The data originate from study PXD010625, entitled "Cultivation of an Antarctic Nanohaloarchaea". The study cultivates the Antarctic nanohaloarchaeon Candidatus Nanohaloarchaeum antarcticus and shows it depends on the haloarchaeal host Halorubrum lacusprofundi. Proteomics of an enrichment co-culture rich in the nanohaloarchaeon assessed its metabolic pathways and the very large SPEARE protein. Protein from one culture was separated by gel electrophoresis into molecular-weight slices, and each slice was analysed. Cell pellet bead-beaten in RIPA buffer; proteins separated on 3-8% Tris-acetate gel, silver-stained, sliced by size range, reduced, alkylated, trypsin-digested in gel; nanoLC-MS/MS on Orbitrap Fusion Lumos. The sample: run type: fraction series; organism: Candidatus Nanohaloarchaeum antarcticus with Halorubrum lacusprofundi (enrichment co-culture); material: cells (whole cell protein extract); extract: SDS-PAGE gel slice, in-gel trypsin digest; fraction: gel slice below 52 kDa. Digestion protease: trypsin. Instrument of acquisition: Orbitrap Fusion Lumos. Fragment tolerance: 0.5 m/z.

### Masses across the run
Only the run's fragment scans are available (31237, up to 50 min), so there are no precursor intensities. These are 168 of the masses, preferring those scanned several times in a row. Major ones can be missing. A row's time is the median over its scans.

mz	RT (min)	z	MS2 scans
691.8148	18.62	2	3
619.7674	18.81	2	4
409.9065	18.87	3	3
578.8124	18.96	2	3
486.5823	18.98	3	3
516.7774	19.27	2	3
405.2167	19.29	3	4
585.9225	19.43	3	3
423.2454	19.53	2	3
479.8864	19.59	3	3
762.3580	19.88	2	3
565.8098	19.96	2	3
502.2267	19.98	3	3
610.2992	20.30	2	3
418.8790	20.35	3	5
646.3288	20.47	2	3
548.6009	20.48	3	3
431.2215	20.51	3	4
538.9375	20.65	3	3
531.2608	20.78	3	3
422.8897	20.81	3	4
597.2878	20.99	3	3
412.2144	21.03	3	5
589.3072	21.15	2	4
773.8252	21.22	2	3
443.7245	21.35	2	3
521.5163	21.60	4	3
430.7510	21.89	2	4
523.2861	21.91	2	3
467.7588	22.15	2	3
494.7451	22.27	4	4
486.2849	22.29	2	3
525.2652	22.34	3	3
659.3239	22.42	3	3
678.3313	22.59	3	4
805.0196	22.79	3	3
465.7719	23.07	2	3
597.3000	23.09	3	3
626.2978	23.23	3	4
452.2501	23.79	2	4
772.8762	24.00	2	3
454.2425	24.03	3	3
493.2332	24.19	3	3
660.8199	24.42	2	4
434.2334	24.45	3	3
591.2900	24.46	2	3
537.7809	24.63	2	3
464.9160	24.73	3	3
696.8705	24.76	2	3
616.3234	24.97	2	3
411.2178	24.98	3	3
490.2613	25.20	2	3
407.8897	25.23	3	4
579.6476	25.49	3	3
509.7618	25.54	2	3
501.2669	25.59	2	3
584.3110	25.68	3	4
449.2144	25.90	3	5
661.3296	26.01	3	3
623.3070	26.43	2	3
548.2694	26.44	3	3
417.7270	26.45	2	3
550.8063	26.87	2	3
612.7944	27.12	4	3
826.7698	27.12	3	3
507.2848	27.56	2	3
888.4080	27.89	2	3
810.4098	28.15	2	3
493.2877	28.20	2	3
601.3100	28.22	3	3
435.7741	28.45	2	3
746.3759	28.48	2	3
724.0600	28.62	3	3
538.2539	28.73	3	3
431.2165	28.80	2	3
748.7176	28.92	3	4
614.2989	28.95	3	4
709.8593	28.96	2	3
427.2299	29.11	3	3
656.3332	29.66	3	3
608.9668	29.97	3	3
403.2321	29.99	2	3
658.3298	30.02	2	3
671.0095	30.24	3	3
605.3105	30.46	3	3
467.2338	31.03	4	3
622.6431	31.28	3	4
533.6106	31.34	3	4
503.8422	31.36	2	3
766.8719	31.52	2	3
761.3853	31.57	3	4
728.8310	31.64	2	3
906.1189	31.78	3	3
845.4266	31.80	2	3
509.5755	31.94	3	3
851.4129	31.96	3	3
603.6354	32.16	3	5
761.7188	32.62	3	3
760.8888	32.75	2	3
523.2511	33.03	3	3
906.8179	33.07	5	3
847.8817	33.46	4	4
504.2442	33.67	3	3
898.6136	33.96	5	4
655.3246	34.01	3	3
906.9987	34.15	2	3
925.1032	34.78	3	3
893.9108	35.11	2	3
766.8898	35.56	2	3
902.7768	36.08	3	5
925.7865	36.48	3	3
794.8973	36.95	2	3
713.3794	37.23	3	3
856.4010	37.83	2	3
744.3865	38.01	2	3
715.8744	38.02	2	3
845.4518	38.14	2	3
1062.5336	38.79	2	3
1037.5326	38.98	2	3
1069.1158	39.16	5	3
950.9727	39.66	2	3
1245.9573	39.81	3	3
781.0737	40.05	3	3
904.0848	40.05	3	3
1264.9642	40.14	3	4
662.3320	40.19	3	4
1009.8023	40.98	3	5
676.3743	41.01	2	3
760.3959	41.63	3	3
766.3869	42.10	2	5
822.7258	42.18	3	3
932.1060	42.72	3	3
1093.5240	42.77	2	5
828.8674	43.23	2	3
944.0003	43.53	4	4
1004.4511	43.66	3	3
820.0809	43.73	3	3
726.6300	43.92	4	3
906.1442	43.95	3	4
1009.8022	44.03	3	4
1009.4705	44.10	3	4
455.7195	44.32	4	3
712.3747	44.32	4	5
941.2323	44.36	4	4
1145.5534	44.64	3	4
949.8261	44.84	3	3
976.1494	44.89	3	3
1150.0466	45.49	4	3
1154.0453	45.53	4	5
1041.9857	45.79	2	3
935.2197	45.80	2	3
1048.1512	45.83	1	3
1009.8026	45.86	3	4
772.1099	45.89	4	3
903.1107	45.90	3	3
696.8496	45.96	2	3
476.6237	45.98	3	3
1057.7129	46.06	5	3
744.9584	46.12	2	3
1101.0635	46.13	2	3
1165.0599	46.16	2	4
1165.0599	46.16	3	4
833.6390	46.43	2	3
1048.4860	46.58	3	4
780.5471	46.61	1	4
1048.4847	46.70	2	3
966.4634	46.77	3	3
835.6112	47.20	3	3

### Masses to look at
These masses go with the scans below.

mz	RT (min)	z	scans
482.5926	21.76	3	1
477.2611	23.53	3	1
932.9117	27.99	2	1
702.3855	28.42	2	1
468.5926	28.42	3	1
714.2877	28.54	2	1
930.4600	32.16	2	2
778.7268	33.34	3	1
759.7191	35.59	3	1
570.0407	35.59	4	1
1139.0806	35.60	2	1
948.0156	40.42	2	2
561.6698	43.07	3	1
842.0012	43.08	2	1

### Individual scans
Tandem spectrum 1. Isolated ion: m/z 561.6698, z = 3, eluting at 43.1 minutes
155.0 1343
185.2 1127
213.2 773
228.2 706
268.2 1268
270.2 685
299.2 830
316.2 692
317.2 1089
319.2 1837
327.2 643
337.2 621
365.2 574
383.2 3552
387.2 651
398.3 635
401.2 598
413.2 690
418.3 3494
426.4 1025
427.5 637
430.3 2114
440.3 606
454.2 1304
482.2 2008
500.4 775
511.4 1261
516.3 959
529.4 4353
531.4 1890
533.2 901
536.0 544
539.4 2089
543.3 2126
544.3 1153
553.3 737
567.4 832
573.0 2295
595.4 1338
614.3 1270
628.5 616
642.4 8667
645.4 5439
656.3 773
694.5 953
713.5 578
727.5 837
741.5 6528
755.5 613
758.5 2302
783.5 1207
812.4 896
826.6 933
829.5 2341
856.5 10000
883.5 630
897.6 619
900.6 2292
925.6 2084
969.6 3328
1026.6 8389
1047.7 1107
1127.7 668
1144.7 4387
Putative peptide: IVGLGVPFAALNLVGSR [0.99]
Ions assigned:
155.0 1343 none
185.2 1127 a2
213.2 773 b2
228.2 706 none
268.2 1268 none
270.2 685 b3
299.2 830 none
316.2 692 none
317.2 1089 none
319.2 1837 y3
327.2 643 none
337.2 621 none
365.2 574 b4-H2O
383.2 3552 b4 or b8-H2O^2+
387.2 651 none
398.3 635 none
401.2 598 y4-NH3
413.2 690 none
418.3 3494 y4
426.4 1025 none
427.5 637 none
430.3 2114 none
440.3 606 b5
454.2 1304 b10-H2O^2+
482.2 2008 none
500.4 775 none
511.4 1261 none
516.3 959 none
529.4 4353 none
531.4 1890 y5
533.2 901 none
536.0 544 none
539.4 2089 b6
543.3 2126 none
544.3 1153 none
553.3 737 none
567.4 832 none
573.0 2295 y11^2+
595.4 1338 none
614.3 1270 none
628.5 616 y6-NH3
642.4 8667 none
645.4 5439 y6
656.3 773 none
694.5 953 none
713.5 578 none
727.5 837 none
741.5 6528 none
755.5 613 none
758.5 2302 y7
783.5 1207 b8
812.4 896 none
826.6 933 none
829.5 2341 y8
856.5 10000 none
883.5 630 y9-NH3
897.6 619 none
900.6 2292 y9
925.6 2084 b10
969.6 3328 none
1026.6 8389 none
1047.7 1107 y10
1127.7 668 y11-NH3
1144.7 4387 y11

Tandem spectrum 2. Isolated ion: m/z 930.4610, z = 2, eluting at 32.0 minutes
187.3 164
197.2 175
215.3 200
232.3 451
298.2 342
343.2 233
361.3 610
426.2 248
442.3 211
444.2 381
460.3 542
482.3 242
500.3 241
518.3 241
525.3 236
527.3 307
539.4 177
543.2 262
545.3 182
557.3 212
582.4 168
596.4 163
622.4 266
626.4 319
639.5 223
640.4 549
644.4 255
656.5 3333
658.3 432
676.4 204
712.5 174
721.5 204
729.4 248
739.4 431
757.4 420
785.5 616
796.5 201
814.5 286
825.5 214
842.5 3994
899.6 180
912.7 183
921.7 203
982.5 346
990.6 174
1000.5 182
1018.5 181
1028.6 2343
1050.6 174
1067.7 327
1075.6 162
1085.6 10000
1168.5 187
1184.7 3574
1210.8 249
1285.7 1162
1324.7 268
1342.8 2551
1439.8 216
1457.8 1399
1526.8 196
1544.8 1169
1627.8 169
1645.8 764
Putative peptide: LTTSDGTVGWGEPVVEGR [0.99]
Ions assigned:
187.3 164 none
197.2 175 b2-H2O
215.3 200 b2
232.3 451 y2
298.2 342 b3-H2O
343.2 233 y3-H2O
361.3 610 y3
426.2 248 none
442.3 211 y4-H2O
444.2 381 none
460.3 542 y4
482.3 242 none
500.3 241 b5-H2O
518.3 241 b5
525.3 236 none
527.3 307 none
539.4 177 none
543.2 262 y10^2+
545.3 182 none
557.3 212 b6-H2O
582.4 168 none
596.4 163 none
622.4 266 none
626.4 319 none
639.5 223 y6-NH3
640.4 549 none
644.4 255 none
656.5 3333 y6
658.3 432 b7-H2O
676.4 204 b7
712.5 174 none
721.5 204 none
729.4 248 y14^2+
739.4 431 none
757.4 420 b8-H2O
785.5 616 y7
796.5 201 none
814.5 286 b9-H2O
825.5 214 y8-NH3
842.5 3994 y8
899.6 180 none
912.7 183 none
921.7 203 prec-H2O^2+
982.5 346 none
990.6 174 none
1000.5 182 none
1018.5 181 b10
1028.6 2343 y9
1050.6 174 none
1067.7 327 y10-H2O
1075.6 162 b11
1085.6 10000 y10
1168.5 187 none
1184.7 3574 y11
1210.8 249 none
1285.7 1162 y12
1324.7 268 y13-H2O
1342.8 2551 y13
1439.8 216 y14-H2O
1457.8 1399 y14
1526.8 196 y15-H2O
1544.8 1169 y15
1627.8 169 y16-H2O
1645.8 764 y16

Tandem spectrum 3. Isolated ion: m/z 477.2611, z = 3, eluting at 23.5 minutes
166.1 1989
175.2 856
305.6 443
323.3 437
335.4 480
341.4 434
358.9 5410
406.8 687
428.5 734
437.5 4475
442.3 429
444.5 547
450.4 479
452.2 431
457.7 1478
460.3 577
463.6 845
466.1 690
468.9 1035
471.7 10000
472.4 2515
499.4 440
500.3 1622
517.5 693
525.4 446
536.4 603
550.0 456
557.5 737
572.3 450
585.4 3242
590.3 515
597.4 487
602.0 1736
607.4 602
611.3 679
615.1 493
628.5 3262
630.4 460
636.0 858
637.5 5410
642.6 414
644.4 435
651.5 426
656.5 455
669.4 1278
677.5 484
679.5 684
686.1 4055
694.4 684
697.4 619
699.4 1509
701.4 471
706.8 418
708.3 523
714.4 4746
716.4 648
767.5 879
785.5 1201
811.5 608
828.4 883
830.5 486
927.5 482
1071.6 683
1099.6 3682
Putative peptide: RAMILEAQGERR [0.99]
Ions assigned:
166.1 1989 y2^2+
175.2 856 y1
305.6 443 none
323.3 437 y5^2+
335.4 480 none
341.4 434 none
358.9 5410 y6^2+
406.8 687 none
428.5 734 none
437.5 4475 none
442.3 429 y3-H2O
444.5 547 none
450.4 479 none
452.2 431 none
457.7 1478 b8^2+
460.3 577 y3
463.6 845 none
466.1 690 none
468.9 1035 none
471.7 10000 none
472.4 2515 b4
499.4 440 none
500.3 1622 y4-NH3
517.5 693 none
525.4 446 none
536.4 603 y9^2+
550.0 456 none
557.5 737 none
572.3 450 none
585.4 3242 b5
590.3 515 none
597.4 487 none
602.0 1736 y10^2+
607.4 602 none
611.3 679 none
615.1 493 none
628.5 3262 b11^2+
630.4 460 none
636.0 858 none
637.5 5410 y11^2+
642.6 414 none
644.4 435 none
651.5 426 none
656.5 455 none
669.4 1278 none
677.5 484 none
679.5 684 none
686.1 4055 none
694.4 684 none
697.4 619 b6-NH3
699.4 1509 y6-NH3
701.4 471 none
706.8 418 none
708.3 523 none
714.4 4746 b6
716.4 648 y6
767.5 879 b7-H2O
785.5 1201 b7
811.5 608 none
828.4 883 y7-NH3
830.5 486 none
927.5 482 none
1071.6 683 y9
1099.6 3682 b10

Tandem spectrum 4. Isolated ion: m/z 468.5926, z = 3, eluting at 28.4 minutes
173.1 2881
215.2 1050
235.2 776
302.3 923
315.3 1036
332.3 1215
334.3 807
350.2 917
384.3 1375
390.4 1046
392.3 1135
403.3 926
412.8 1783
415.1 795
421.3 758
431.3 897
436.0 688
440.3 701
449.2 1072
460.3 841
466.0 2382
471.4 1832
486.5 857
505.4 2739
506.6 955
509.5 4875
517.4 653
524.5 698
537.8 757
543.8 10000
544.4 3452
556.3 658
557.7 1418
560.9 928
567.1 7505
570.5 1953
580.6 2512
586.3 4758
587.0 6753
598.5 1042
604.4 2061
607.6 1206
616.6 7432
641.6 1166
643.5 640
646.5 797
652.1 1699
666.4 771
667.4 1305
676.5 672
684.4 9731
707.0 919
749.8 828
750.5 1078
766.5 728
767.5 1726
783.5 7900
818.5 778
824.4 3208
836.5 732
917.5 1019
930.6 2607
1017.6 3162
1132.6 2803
Putative peptide: TAVDSFVNVRPAK [0.99]
Ions assigned:
173.1 2881 b2
215.2 1050 none
235.2 776 none
302.3 923 b6-H2O^2+
315.3 1036 y3
332.3 1215 none
334.3 807 none
350.2 917 none
384.3 1375 none
390.4 1046 none
392.3 1135 y7^2+
403.3 926 none
412.8 1783 none
415.1 795 none
421.3 758 none
431.3 897 none
436.0 688 none
440.3 701 none
449.2 1072 none
460.3 841 none
466.0 2382 y8^2+
471.4 1832 y4
486.5 857 none
505.4 2739 none
506.6 955 none
509.5 4875 y9^2+
517.4 653 none
524.5 698 none
537.8 757 none
543.8 10000 none
544.4 3452 none
556.3 658 none
557.7 1418 none
560.9 928 none
567.1 7505 y10^2+
570.5 1953 y5
580.6 2512 none
586.3 4758 none
587.0 6753 none
598.5 1042 none
604.4 2061 none
607.6 1206 none
616.6 7432 y11^2+
641.6 1166 none
643.5 640 none
646.5 797 none
652.1 1699 y12^2+
666.4 771 none
667.4 1305 y6-NH3
676.5 672 none
684.4 9731 y6
707.0 919 none
749.8 828 none
750.5 1078 none
766.5 728 y7-NH3
767.5 1726 none
783.5 7900 y7
818.5 778 none
824.4 3208 none
836.5 732 none
917.5 1019 none
930.6 2607 y8
1017.6 3162 y9
1132.6 2803 y10

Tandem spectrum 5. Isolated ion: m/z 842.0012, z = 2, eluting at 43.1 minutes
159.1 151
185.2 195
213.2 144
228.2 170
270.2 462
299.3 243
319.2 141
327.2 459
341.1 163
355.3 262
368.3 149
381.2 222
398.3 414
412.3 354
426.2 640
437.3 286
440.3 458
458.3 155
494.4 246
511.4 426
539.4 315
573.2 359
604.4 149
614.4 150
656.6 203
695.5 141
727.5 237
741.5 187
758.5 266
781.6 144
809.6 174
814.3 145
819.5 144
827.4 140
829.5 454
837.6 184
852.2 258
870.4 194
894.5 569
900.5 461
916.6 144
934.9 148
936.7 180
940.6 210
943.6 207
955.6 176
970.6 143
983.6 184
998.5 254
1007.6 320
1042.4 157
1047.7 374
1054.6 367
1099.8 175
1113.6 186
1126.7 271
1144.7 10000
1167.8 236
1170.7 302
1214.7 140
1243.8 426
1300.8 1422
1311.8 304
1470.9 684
The same neutral mass as scan 1, at another charge and at about the same time. The peaks in common include scan 1's b5, b6, y3, y7, y8, y9, y10 and y11.
Putative peptide: IVGLGVPFAALNLVGSR [0.85] / IVGLGVPFAGLNLIGSR [0.10]
More than one sequence is compatible with the scan.
Ions assigned for the leading candidate:
159.1 151 none
185.2 195 none
213.2 144 none
228.2 170 none
270.2 462 b3
299.3 243 none
319.2 141 y3
327.2 459 none
341.1 163 none
355.3 262 a4
368.3 149 none
381.2 222 none
398.3 414 none
412.3 354 a5
426.2 640 none
437.3 286 none
440.3 458 b5
458.3 155 none
494.4 246 none
511.4 426 a6
539.4 315 b6
573.2 359 none
604.4 149 none
614.4 150 none
656.6 203 none
695.5 141 none
727.5 237 none
741.5 187 none
758.5 266 y7
781.6 144 none
809.6 174 none
814.3 145 none
819.5 144 none
827.4 140 none
829.5 454 y8
837.6 184 none
852.2 258 none
870.4 194 none
894.5 569 none
900.5 461 y9
916.6 144 none
934.9 148 none
936.7 180 none
940.6 210 none
943.6 207 none
955.6 176 none
970.6 143 none
983.6 184 none
998.5 254 none
1007.6 320 none
1042.4 157 none
1047.7 374 y10
1054.6 367 none
1099.8 175 none
1113.6 186 none
1126.7 271 y11-H2O
1144.7 10000 y11
1167.8 236 none
1170.7 302 none
1214.7 140 none
1243.8 426 y12
1300.8 1422 y13
1311.8 304 none
1470.9 684 y15

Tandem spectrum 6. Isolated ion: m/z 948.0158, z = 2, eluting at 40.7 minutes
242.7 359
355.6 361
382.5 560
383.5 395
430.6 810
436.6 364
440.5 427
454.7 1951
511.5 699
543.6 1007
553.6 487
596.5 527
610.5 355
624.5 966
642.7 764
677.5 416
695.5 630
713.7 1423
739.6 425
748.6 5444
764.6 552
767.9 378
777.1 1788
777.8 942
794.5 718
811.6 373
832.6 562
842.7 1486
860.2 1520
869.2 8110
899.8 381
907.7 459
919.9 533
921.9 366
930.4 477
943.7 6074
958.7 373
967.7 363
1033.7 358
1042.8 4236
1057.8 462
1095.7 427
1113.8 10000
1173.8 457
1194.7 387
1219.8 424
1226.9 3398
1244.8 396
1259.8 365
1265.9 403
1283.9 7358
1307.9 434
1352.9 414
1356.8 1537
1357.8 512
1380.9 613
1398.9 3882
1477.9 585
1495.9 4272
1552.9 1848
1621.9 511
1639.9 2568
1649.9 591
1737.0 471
Putative peptide: unidentified

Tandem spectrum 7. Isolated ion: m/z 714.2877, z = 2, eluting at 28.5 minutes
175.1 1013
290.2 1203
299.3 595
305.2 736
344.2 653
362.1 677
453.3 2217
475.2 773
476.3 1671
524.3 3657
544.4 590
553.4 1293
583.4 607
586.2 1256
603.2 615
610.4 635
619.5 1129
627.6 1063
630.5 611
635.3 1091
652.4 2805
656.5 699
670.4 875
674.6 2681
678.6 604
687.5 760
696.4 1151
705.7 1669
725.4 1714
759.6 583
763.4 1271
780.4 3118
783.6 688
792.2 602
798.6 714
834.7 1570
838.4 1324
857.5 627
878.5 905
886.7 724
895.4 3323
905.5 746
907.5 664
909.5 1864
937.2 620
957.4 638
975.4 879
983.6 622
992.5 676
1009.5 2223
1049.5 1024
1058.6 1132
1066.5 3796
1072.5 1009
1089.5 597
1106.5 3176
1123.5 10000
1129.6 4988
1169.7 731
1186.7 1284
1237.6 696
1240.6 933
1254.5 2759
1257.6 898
Putative peptide: [+42.0106]-MMGGNDQQAYDR [0.99]
Ions assigned:
175.1 1013 y1
290.2 1203 y2
299.3 595 none
305.2 736 b2
344.2 653 b3-H2O
362.1 677 b3
453.3 2217 y3
475.2 773 none
476.3 1671 none
524.3 3657 y4
544.4 590 none
553.4 1293 y10-H2O^2+
583.4 607 none
586.2 1256 none
603.2 615 none
610.4 635 none
619.5 1129 none
627.6 1063 none
630.5 611 none
635.3 1091 y5-NH3
652.4 2805 y5
656.5 699 none
670.4 875 none
674.6 2681 none
678.6 604 none
687.5 760 none
696.4 1151 none
705.7 1669 none
725.4 1714 none
759.6 583 none
763.4 1271 y6-NH3
780.4 3118 y6
783.6 688 none
792.2 602 none
798.6 714 none
834.7 1570 none
838.4 1324 none
857.5 627 none
878.5 905 y7-NH3
886.7 724 none
895.4 3323 y7
905.5 746 none
907.5 664 none
909.5 1864 none
937.2 620 none
957.4 638 b9-H2O
975.4 879 b9
983.6 622 none
992.5 676 y8-NH3
1009.5 2223 y8
1049.5 1024 y9-NH3
1058.6 1132 none
1066.5 3796 y9
1072.5 1009 none
1089.5 597 none
1106.5 3176 y10-NH3
1123.5 10000 y10
1129.6 4988 none
1169.7 731 none
1186.7 1284 none
1237.6 696 y11-NH3
1240.6 933 none
1254.5 2759 y11
1257.6 898 none

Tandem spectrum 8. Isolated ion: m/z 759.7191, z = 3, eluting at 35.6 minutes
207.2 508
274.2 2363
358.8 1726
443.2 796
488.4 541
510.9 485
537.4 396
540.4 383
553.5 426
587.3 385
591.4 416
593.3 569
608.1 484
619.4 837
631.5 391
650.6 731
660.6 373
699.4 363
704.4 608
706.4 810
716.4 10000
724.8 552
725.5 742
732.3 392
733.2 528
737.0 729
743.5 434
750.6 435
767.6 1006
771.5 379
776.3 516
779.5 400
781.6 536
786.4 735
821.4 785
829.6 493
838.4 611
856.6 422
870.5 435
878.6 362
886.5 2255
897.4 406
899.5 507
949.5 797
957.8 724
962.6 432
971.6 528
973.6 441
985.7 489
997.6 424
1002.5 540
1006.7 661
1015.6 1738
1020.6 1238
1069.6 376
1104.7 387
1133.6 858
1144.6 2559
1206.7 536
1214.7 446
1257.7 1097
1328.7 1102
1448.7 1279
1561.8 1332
Putative peptide: AYKDDIDKAIEEGIPMVDVR [0.99]
Ions assigned:
207.2 508 a2
274.2 2363 y2
358.8 1726 y6^2+
443.2 796 none
488.4 541 y4
510.9 485 b9^2+
537.4 396 none
540.4 383 none
553.5 426 none
587.3 385 none
591.4 416 none
593.3 569 b5
608.1 484 none
619.4 837 y5
631.5 391 none
650.6 731 none
660.6 373 none
699.4 363 y6-NH3
704.4 608 none
706.4 810 b6
716.4 10000 y6
724.8 552 b13^2+
725.5 742 none
732.3 392 none
733.2 528 none
737.0 729 none
743.5 434 none
750.6 435 none
767.6 1006 none
771.5 379 none
776.3 516 none
779.5 400 none
781.6 536 b14^2+
786.4 735 y14^2+
821.4 785 b7
829.6 493 y7
838.4 611 none
856.6 422 none
870.5 435 none
878.6 362 none
886.5 2255 y8
897.4 406 none
899.5 507 none
949.5 797 b8
957.8 724 none
962.6 432 none
971.6 528 none
973.6 441 none
985.7 489 none
997.6 424 y9-H2O
1002.5 540 none
1006.7 661 none
1015.6 1738 y9
1020.6 1238 b9
1069.6 376 none
1104.7 387 none
1133.6 858 b10
1144.6 2559 y10
1206.7 536 none
1214.7 446 none
1257.7 1097 y11
1328.7 1102 y12
1448.7 1279 b13
1561.8 1332 b14

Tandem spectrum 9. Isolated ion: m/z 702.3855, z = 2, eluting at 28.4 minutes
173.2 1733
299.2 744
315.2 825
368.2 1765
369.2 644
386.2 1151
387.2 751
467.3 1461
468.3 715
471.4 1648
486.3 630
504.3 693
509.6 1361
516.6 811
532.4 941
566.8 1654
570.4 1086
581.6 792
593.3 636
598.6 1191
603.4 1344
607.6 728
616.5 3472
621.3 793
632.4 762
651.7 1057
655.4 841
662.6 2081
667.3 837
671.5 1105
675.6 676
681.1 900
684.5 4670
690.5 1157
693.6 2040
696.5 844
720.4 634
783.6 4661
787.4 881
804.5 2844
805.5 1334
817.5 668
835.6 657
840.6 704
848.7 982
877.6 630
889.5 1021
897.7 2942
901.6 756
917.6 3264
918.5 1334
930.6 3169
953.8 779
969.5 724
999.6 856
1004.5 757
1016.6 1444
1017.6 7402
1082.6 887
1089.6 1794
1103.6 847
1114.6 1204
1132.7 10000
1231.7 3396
The same neutral mass as scan 4, in a different charge state and at about the same time. The peaks in common include scan 4's y6, y7, y8, y9, y9^2+, y10, y10^2+ and y11^2+.
Putative peptide: TAVDSFVNVRPAK [0.99]
Ions assigned:
173.2 1733 b2
299.2 744 none
315.2 825 y3
368.2 1765 none
369.2 644 none
386.2 1151 none
387.2 751 b4
467.3 1461 none
468.3 715 none
471.4 1648 y4
486.3 630 none
504.3 693 none
509.6 1361 y9^2+
516.6 811 none
532.4 941 none
566.8 1654 y10^2+
570.4 1086 y5
581.6 792 none
593.3 636 a6
598.6 1191 none
603.4 1344 b6-H2O
607.6 728 none
616.5 3472 y11^2+
621.3 793 b6
632.4 762 none
651.7 1057 none
655.4 841 none
662.6 2081 none
667.3 837 none
671.5 1105 none
675.6 676 none
681.1 900 none
684.5 4670 y6
690.5 1157 none
693.6 2040 prec-H2O^2+
696.5 844 none
720.4 634 b7
783.6 4661 y7
787.4 881 none
804.5 2844 none
805.5 1334 none
817.5 668 b8-NH3
835.6 657 none
840.6 704 none
848.7 982 none
877.6 630 none
889.5 1021 none
897.7 2942 none
901.6 756 none
917.6 3264 none
918.5 1334 none
930.6 3169 y8
953.8 779 none
969.5 724 none
999.6 856 y9-H2O
1004.5 757 none
1016.6 1444 none
1017.6 7402 y9
1082.6 887 none
1089.6 1794 b10
1103.6 847 none
1114.6 1204 y10-H2O
1132.7 10000 y10
1231.7 3396 y11

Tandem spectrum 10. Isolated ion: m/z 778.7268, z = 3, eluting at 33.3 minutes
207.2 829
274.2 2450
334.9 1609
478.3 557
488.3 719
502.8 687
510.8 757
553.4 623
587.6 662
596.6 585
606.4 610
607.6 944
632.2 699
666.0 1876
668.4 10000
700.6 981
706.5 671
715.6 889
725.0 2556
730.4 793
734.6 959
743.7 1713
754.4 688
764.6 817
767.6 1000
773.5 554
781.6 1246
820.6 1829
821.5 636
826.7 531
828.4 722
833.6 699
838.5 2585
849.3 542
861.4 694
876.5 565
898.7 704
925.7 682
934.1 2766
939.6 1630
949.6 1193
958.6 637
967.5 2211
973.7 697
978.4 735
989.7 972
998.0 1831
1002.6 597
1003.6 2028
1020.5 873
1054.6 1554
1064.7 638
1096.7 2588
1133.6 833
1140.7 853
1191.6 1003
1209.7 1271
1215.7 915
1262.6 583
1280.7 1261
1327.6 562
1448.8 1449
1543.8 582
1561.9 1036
Compared with scan 8, this peptide measures about 57.02 Da heavier. Shared peaks include that scan's b9^2+, b10, b13, b13^2+, b14, b14^2+, y2 and y4. Moved by the same mass: scan 8's y6 to 773.5.
Putative peptide: AYKDDIDKAIEEGIPM[+57.0215]VDVR [0.70]
Ions assigned:
207.2 829 a2
274.2 2450 y2
334.9 1609 none
478.3 557 b4
488.3 719 y4
502.8 687 none
510.8 757 b9^2+
553.4 623 none
587.6 662 none
596.6 585 none
606.4 610 none
607.6 944 none
632.2 699 b11^2+
666.0 1876 none
668.4 10000 none
700.6 981 none
706.5 671 b6
715.6 889 none
725.0 2556 b13^2+
730.4 793 none
734.6 959 none
743.7 1713 none
754.4 688 none
764.6 817 none
767.6 1000 none
773.5 554 y6
781.6 1246 b14^2+
820.6 1829 none
821.5 636 none
826.7 531 none
828.4 722 none
833.6 699 none
838.5 2585 none
849.3 542 none
861.4 694 none
876.5 565 none
898.7 704 none
925.7 682 y8-H2O
934.1 2766 none
939.6 1630 none
949.6 1193 b8
958.6 637 none
967.5 2211 none
973.7 697 b17^2+
978.4 735 none
989.7 972 none
998.0 1831 none
1002.6 597 b9-H2O
1003.6 2028 b9-NH3
1020.5 873 b9
1054.6 1554 y9-H2O
1064.7 638 none
1096.7 2588 none
1133.6 833 b10
1140.7 853 none
1191.6 1003 none
1209.7 1271 none
1215.7 915 none
1262.6 583 b11
1280.7 1261 none
1327.6 562 none
1448.8 1449 b13
1543.8 582 b14-H2O
1561.9 1036 b14

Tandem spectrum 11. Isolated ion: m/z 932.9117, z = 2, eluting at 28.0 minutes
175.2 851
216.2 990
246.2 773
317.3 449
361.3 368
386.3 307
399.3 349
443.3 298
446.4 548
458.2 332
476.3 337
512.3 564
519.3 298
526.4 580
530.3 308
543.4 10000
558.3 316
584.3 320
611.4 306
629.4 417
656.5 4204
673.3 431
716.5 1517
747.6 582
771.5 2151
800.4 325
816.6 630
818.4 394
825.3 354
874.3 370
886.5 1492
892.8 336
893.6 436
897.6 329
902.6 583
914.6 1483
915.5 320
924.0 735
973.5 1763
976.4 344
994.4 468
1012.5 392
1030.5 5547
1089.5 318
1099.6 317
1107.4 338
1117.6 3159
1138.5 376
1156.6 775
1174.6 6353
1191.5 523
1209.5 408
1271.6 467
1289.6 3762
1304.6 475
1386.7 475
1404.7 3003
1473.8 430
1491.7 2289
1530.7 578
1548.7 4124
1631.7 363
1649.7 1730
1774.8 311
Putative peptide: TNTGSDDGSGSDDIPSIAR [0.99]
Ions assigned:
175.2 851 y1
216.2 990 b2
246.2 773 y2
317.3 449 b3
361.3 368 none
386.3 307 none
399.3 349 none
443.3 298 b5-H2O
446.4 548 y4
458.2 332 none
476.3 337 none
512.3 564 none
519.3 298 none
526.4 580 y5-NH3
530.3 308 none
543.4 10000 y5
558.3 316 b6-H2O
584.3 320 none
611.4 306 none
629.4 417 none
656.5 4204 y6
673.3 431 b7-H2O
716.5 1517 none
747.6 582 none
771.5 2151 y7
800.4 325 none
816.6 630 none
818.4 394 b9-NH3
825.3 354 y17^2+
874.3 370 b10-H2O
886.5 1492 y8
892.8 336 none
893.6 436 none
897.6 329 none
902.6 583 none
914.6 1483 none
915.5 320 none
924.0 735 prec-H2O^2+
973.5 1763 y9
976.4 344 none
994.4 468 none
1012.5 392 y10-H2O
1030.5 5547 y10
1089.5 318 none
1099.6 317 y11-H2O
1107.4 338 none
1117.6 3159 y11
1138.5 376 none
1156.6 775 y12-H2O
1174.6 6353 y12
1191.5 523 b13-H2O
1209.5 408 b13
1271.6 467 y13-H2O
1289.6 3762 y13
1304.6 475 b14-H2O
1386.7 475 y14-H2O
1404.7 3003 y14
1473.8 430 y15-H2O
1491.7 2289 y15
1530.7 578 y16-H2O
1548.7 4124 y16
1631.7 363 y17-H2O
1649.7 1730 y17
1774.8 311 none

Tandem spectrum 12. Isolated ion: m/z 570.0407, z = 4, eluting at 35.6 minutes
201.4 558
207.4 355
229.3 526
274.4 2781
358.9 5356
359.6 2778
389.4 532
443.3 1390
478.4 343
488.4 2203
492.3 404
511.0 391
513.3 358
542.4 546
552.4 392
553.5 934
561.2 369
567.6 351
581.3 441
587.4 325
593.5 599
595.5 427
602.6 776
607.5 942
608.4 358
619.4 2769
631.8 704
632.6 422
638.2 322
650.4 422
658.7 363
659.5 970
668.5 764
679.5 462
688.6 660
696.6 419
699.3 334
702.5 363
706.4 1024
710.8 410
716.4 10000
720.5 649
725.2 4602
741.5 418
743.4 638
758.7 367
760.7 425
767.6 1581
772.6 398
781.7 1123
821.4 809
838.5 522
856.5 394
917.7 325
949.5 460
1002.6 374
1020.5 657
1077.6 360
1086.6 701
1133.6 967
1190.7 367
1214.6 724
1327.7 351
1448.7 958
Same neutral mass as scan 8, at another charge and at about the same time. Recurring here: scan 8's b13, b13^2+, b14^2+, y2, y4, y5, y6 and y6^2+.
Putative peptide: AYKDDIDKAIEEGIPMVDVR [0.99]
Ions assigned:
201.4 558 none
207.4 355 none
229.3 526 none
274.4 2781 y2
358.9 5356 y6^2+
359.6 2778 none
389.4 532 y3
443.3 1390 none
478.4 343 b4
488.4 2203 y4
492.3 404 none
511.0 391 b9^2+
513.3 358 none
542.4 546 none
552.4 392 none
553.5 934 none
561.2 369 none
567.6 351 b10^2+
581.3 441 none
587.4 325 none
593.5 599 b5
595.5 427 none
602.6 776 none
607.5 942 none
608.4 358 none
619.4 2769 y5
631.8 704 b11^2+
632.6 422 none
638.2 322 none
650.4 422 none
658.7 363 none
659.5 970 none
668.5 764 none
679.5 462 none
688.6 660 none
696.6 419 b12^2+
699.3 334 none
702.5 363 none
706.4 1024 b6
710.8 410 none
716.4 10000 y6
720.5 649 none
725.2 4602 b13^2+
741.5 418 none
743.4 638 none
758.7 367 none
760.7 425 none
767.6 1581 none
772.6 398 none
781.7 1123 b14^2+
821.4 809 b7
838.5 522 none
856.5 394 none
917.7 325 none
949.5 460 b8
1002.6 374 none
1020.5 657 b9
1077.6 360 none
1086.6 701 none
1133.6 967 b10
1190.7 367 none
1214.6 724 none
1327.7 351 none
1448.7 958 b13

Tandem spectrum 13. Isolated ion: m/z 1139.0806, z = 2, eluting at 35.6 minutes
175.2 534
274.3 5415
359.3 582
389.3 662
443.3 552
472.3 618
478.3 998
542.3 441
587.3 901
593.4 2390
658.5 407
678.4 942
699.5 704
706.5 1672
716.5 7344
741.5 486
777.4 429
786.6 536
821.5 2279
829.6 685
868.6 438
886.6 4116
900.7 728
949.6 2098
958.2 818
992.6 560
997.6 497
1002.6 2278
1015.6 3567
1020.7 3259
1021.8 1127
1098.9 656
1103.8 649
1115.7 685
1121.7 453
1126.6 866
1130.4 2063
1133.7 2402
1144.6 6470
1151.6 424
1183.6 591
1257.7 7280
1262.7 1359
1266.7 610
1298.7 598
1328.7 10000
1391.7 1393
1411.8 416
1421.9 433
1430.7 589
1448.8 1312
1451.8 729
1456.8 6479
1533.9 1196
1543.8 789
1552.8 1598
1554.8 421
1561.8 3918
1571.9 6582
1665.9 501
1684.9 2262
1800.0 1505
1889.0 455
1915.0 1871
The same neutral mass as scan 8, at another charge and at about the same time. Recurring here: that scan's y6, y7, y8, y9, y10, y11, y12 and y14^2+.
Putative peptide: AYKDDIDKAIEEGIPMVDVR [0.99]
Ions assigned:
175.2 534 y1
274.3 5415 y2
359.3 582 none
389.3 662 y3
443.3 552 none
472.3 618 none
478.3 998 b4
542.3 441 none
587.3 901 none
593.4 2390 b5
658.5 407 none
678.4 942 a6
699.5 704 y6-NH3
706.5 1672 b6
716.5 7344 y6
741.5 486 none
777.4 429 none
786.6 536 y14^2+
821.5 2279 b7
829.6 685 y7
868.6 438 y8-H2O
886.6 4116 y8
900.7 728 y16^2+
949.6 2098 b8
958.2 818 y17^2+
992.6 560 a9
997.6 497 y9-H2O
1002.6 2278 b9-H2O
1015.6 3567 y9
1020.7 3259 b9
1021.8 1127 b9 M+1
1098.9 656 none
1103.8 649 y19^2+
1115.7 685 b10-H2O
1121.7 453 none
1126.6 866 y10-H2O
1130.4 2063 prec-H2O^2+
1133.7 2402 b10
1144.6 6470 y10
1151.6 424 none
1183.6 591 none
1257.7 7280 y11
1262.7 1359 b11
1266.7 610 none
1298.7 598 none
1328.7 10000 y12
1391.7 1393 b12
1411.8 416 none
1421.9 433 none
1430.7 589 b13-H2O
1448.8 1312 b13
1451.8 729 none
1456.8 6479 y13
1533.9 1196 a14
1543.8 789 b14-H2O
1552.8 1598 none
1554.8 421 y14-NH3
1561.8 3918 b14
1571.9 6582 y14
1665.9 501 none
1684.9 2262 y15
1800.0 1505 y16
1889.0 455 b17
1915.0 1871 y17

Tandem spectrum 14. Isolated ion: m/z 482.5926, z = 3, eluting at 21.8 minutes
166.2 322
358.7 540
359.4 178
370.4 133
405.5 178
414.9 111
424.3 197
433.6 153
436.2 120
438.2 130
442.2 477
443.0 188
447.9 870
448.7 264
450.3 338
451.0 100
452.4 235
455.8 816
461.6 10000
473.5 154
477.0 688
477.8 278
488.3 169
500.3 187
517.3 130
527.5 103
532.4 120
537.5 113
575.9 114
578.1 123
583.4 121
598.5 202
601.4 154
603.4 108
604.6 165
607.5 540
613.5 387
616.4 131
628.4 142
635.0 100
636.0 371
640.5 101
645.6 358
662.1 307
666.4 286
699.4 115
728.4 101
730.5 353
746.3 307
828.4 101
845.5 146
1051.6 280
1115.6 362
Against scan 3, this peptide measures about 15.99 Da heavier. The peaks in common include scan 3's y2^2+ and y6^2+. Shifted by that mass: that scan's b6 to 730.5, b10 to 1115.6.
Putative peptide: RAM[+15.9949]ILEAQGERR [0.99]
Ions assigned:
166.2 322 y2^2+
358.7 540 y6^2+
359.4 178 none
370.4 133 none
405.5 178 none
414.9 111 none
424.3 197 none
433.6 153 none
436.2 120 none
438.2 130 none
442.2 477 y3-H2O
443.0 188 none
447.9 870 none
448.7 264 none
450.3 338 none
451.0 100 none
452.4 235 none
455.8 816 none
461.6 10000 none
473.5 154 none
477.0 688 none
477.8 278 none
488.3 169 none
500.3 187 none
517.3 130 none
527.5 103 none
532.4 120 none
537.5 113 none
575.9 114 none
578.1 123 none
583.4 121 none
598.5 202 none
601.4 154 none
603.4 108 none
604.6 165 none
607.5 540 none
613.5 387 none
616.4 131 none
628.4 142 none
635.0 100 none
636.0 371 none
640.5 101 none
645.6 358 none
662.1 307 none
666.4 286 none
699.4 115 none
728.4 101 none
730.5 353 b6
746.3 307 none
828.4 101 none
845.5 146 none
1051.6 280 none
1115.6 362 b10

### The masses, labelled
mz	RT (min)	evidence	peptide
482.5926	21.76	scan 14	RAM[+15.9949]ILEAQGERR
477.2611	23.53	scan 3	RAMILEAQGERR
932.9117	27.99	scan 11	TNTGSDDGSGSDDIPSIAR
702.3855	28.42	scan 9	TAVDSFVNVRPAK
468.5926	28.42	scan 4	TAVDSFVNVRPAK
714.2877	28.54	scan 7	[+42.0106]-MMGGNDQQAYDR
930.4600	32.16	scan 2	LTTSDGTVGWGEPVVEGR
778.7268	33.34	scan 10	AYKDDIDKAIEEGIPM[+57.0215]VDVR (uncertain)
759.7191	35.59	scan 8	AYKDDIDKAIEEGIPMVDVR
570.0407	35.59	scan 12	AYKDDIDKAIEEGIPMVDVR
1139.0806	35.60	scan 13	AYKDDIDKAIEEGIPMVDVR
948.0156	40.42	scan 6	unknown
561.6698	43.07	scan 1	IVGLGVPFAALNLVGSR
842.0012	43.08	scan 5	IVGLGVPFAALNLVGSR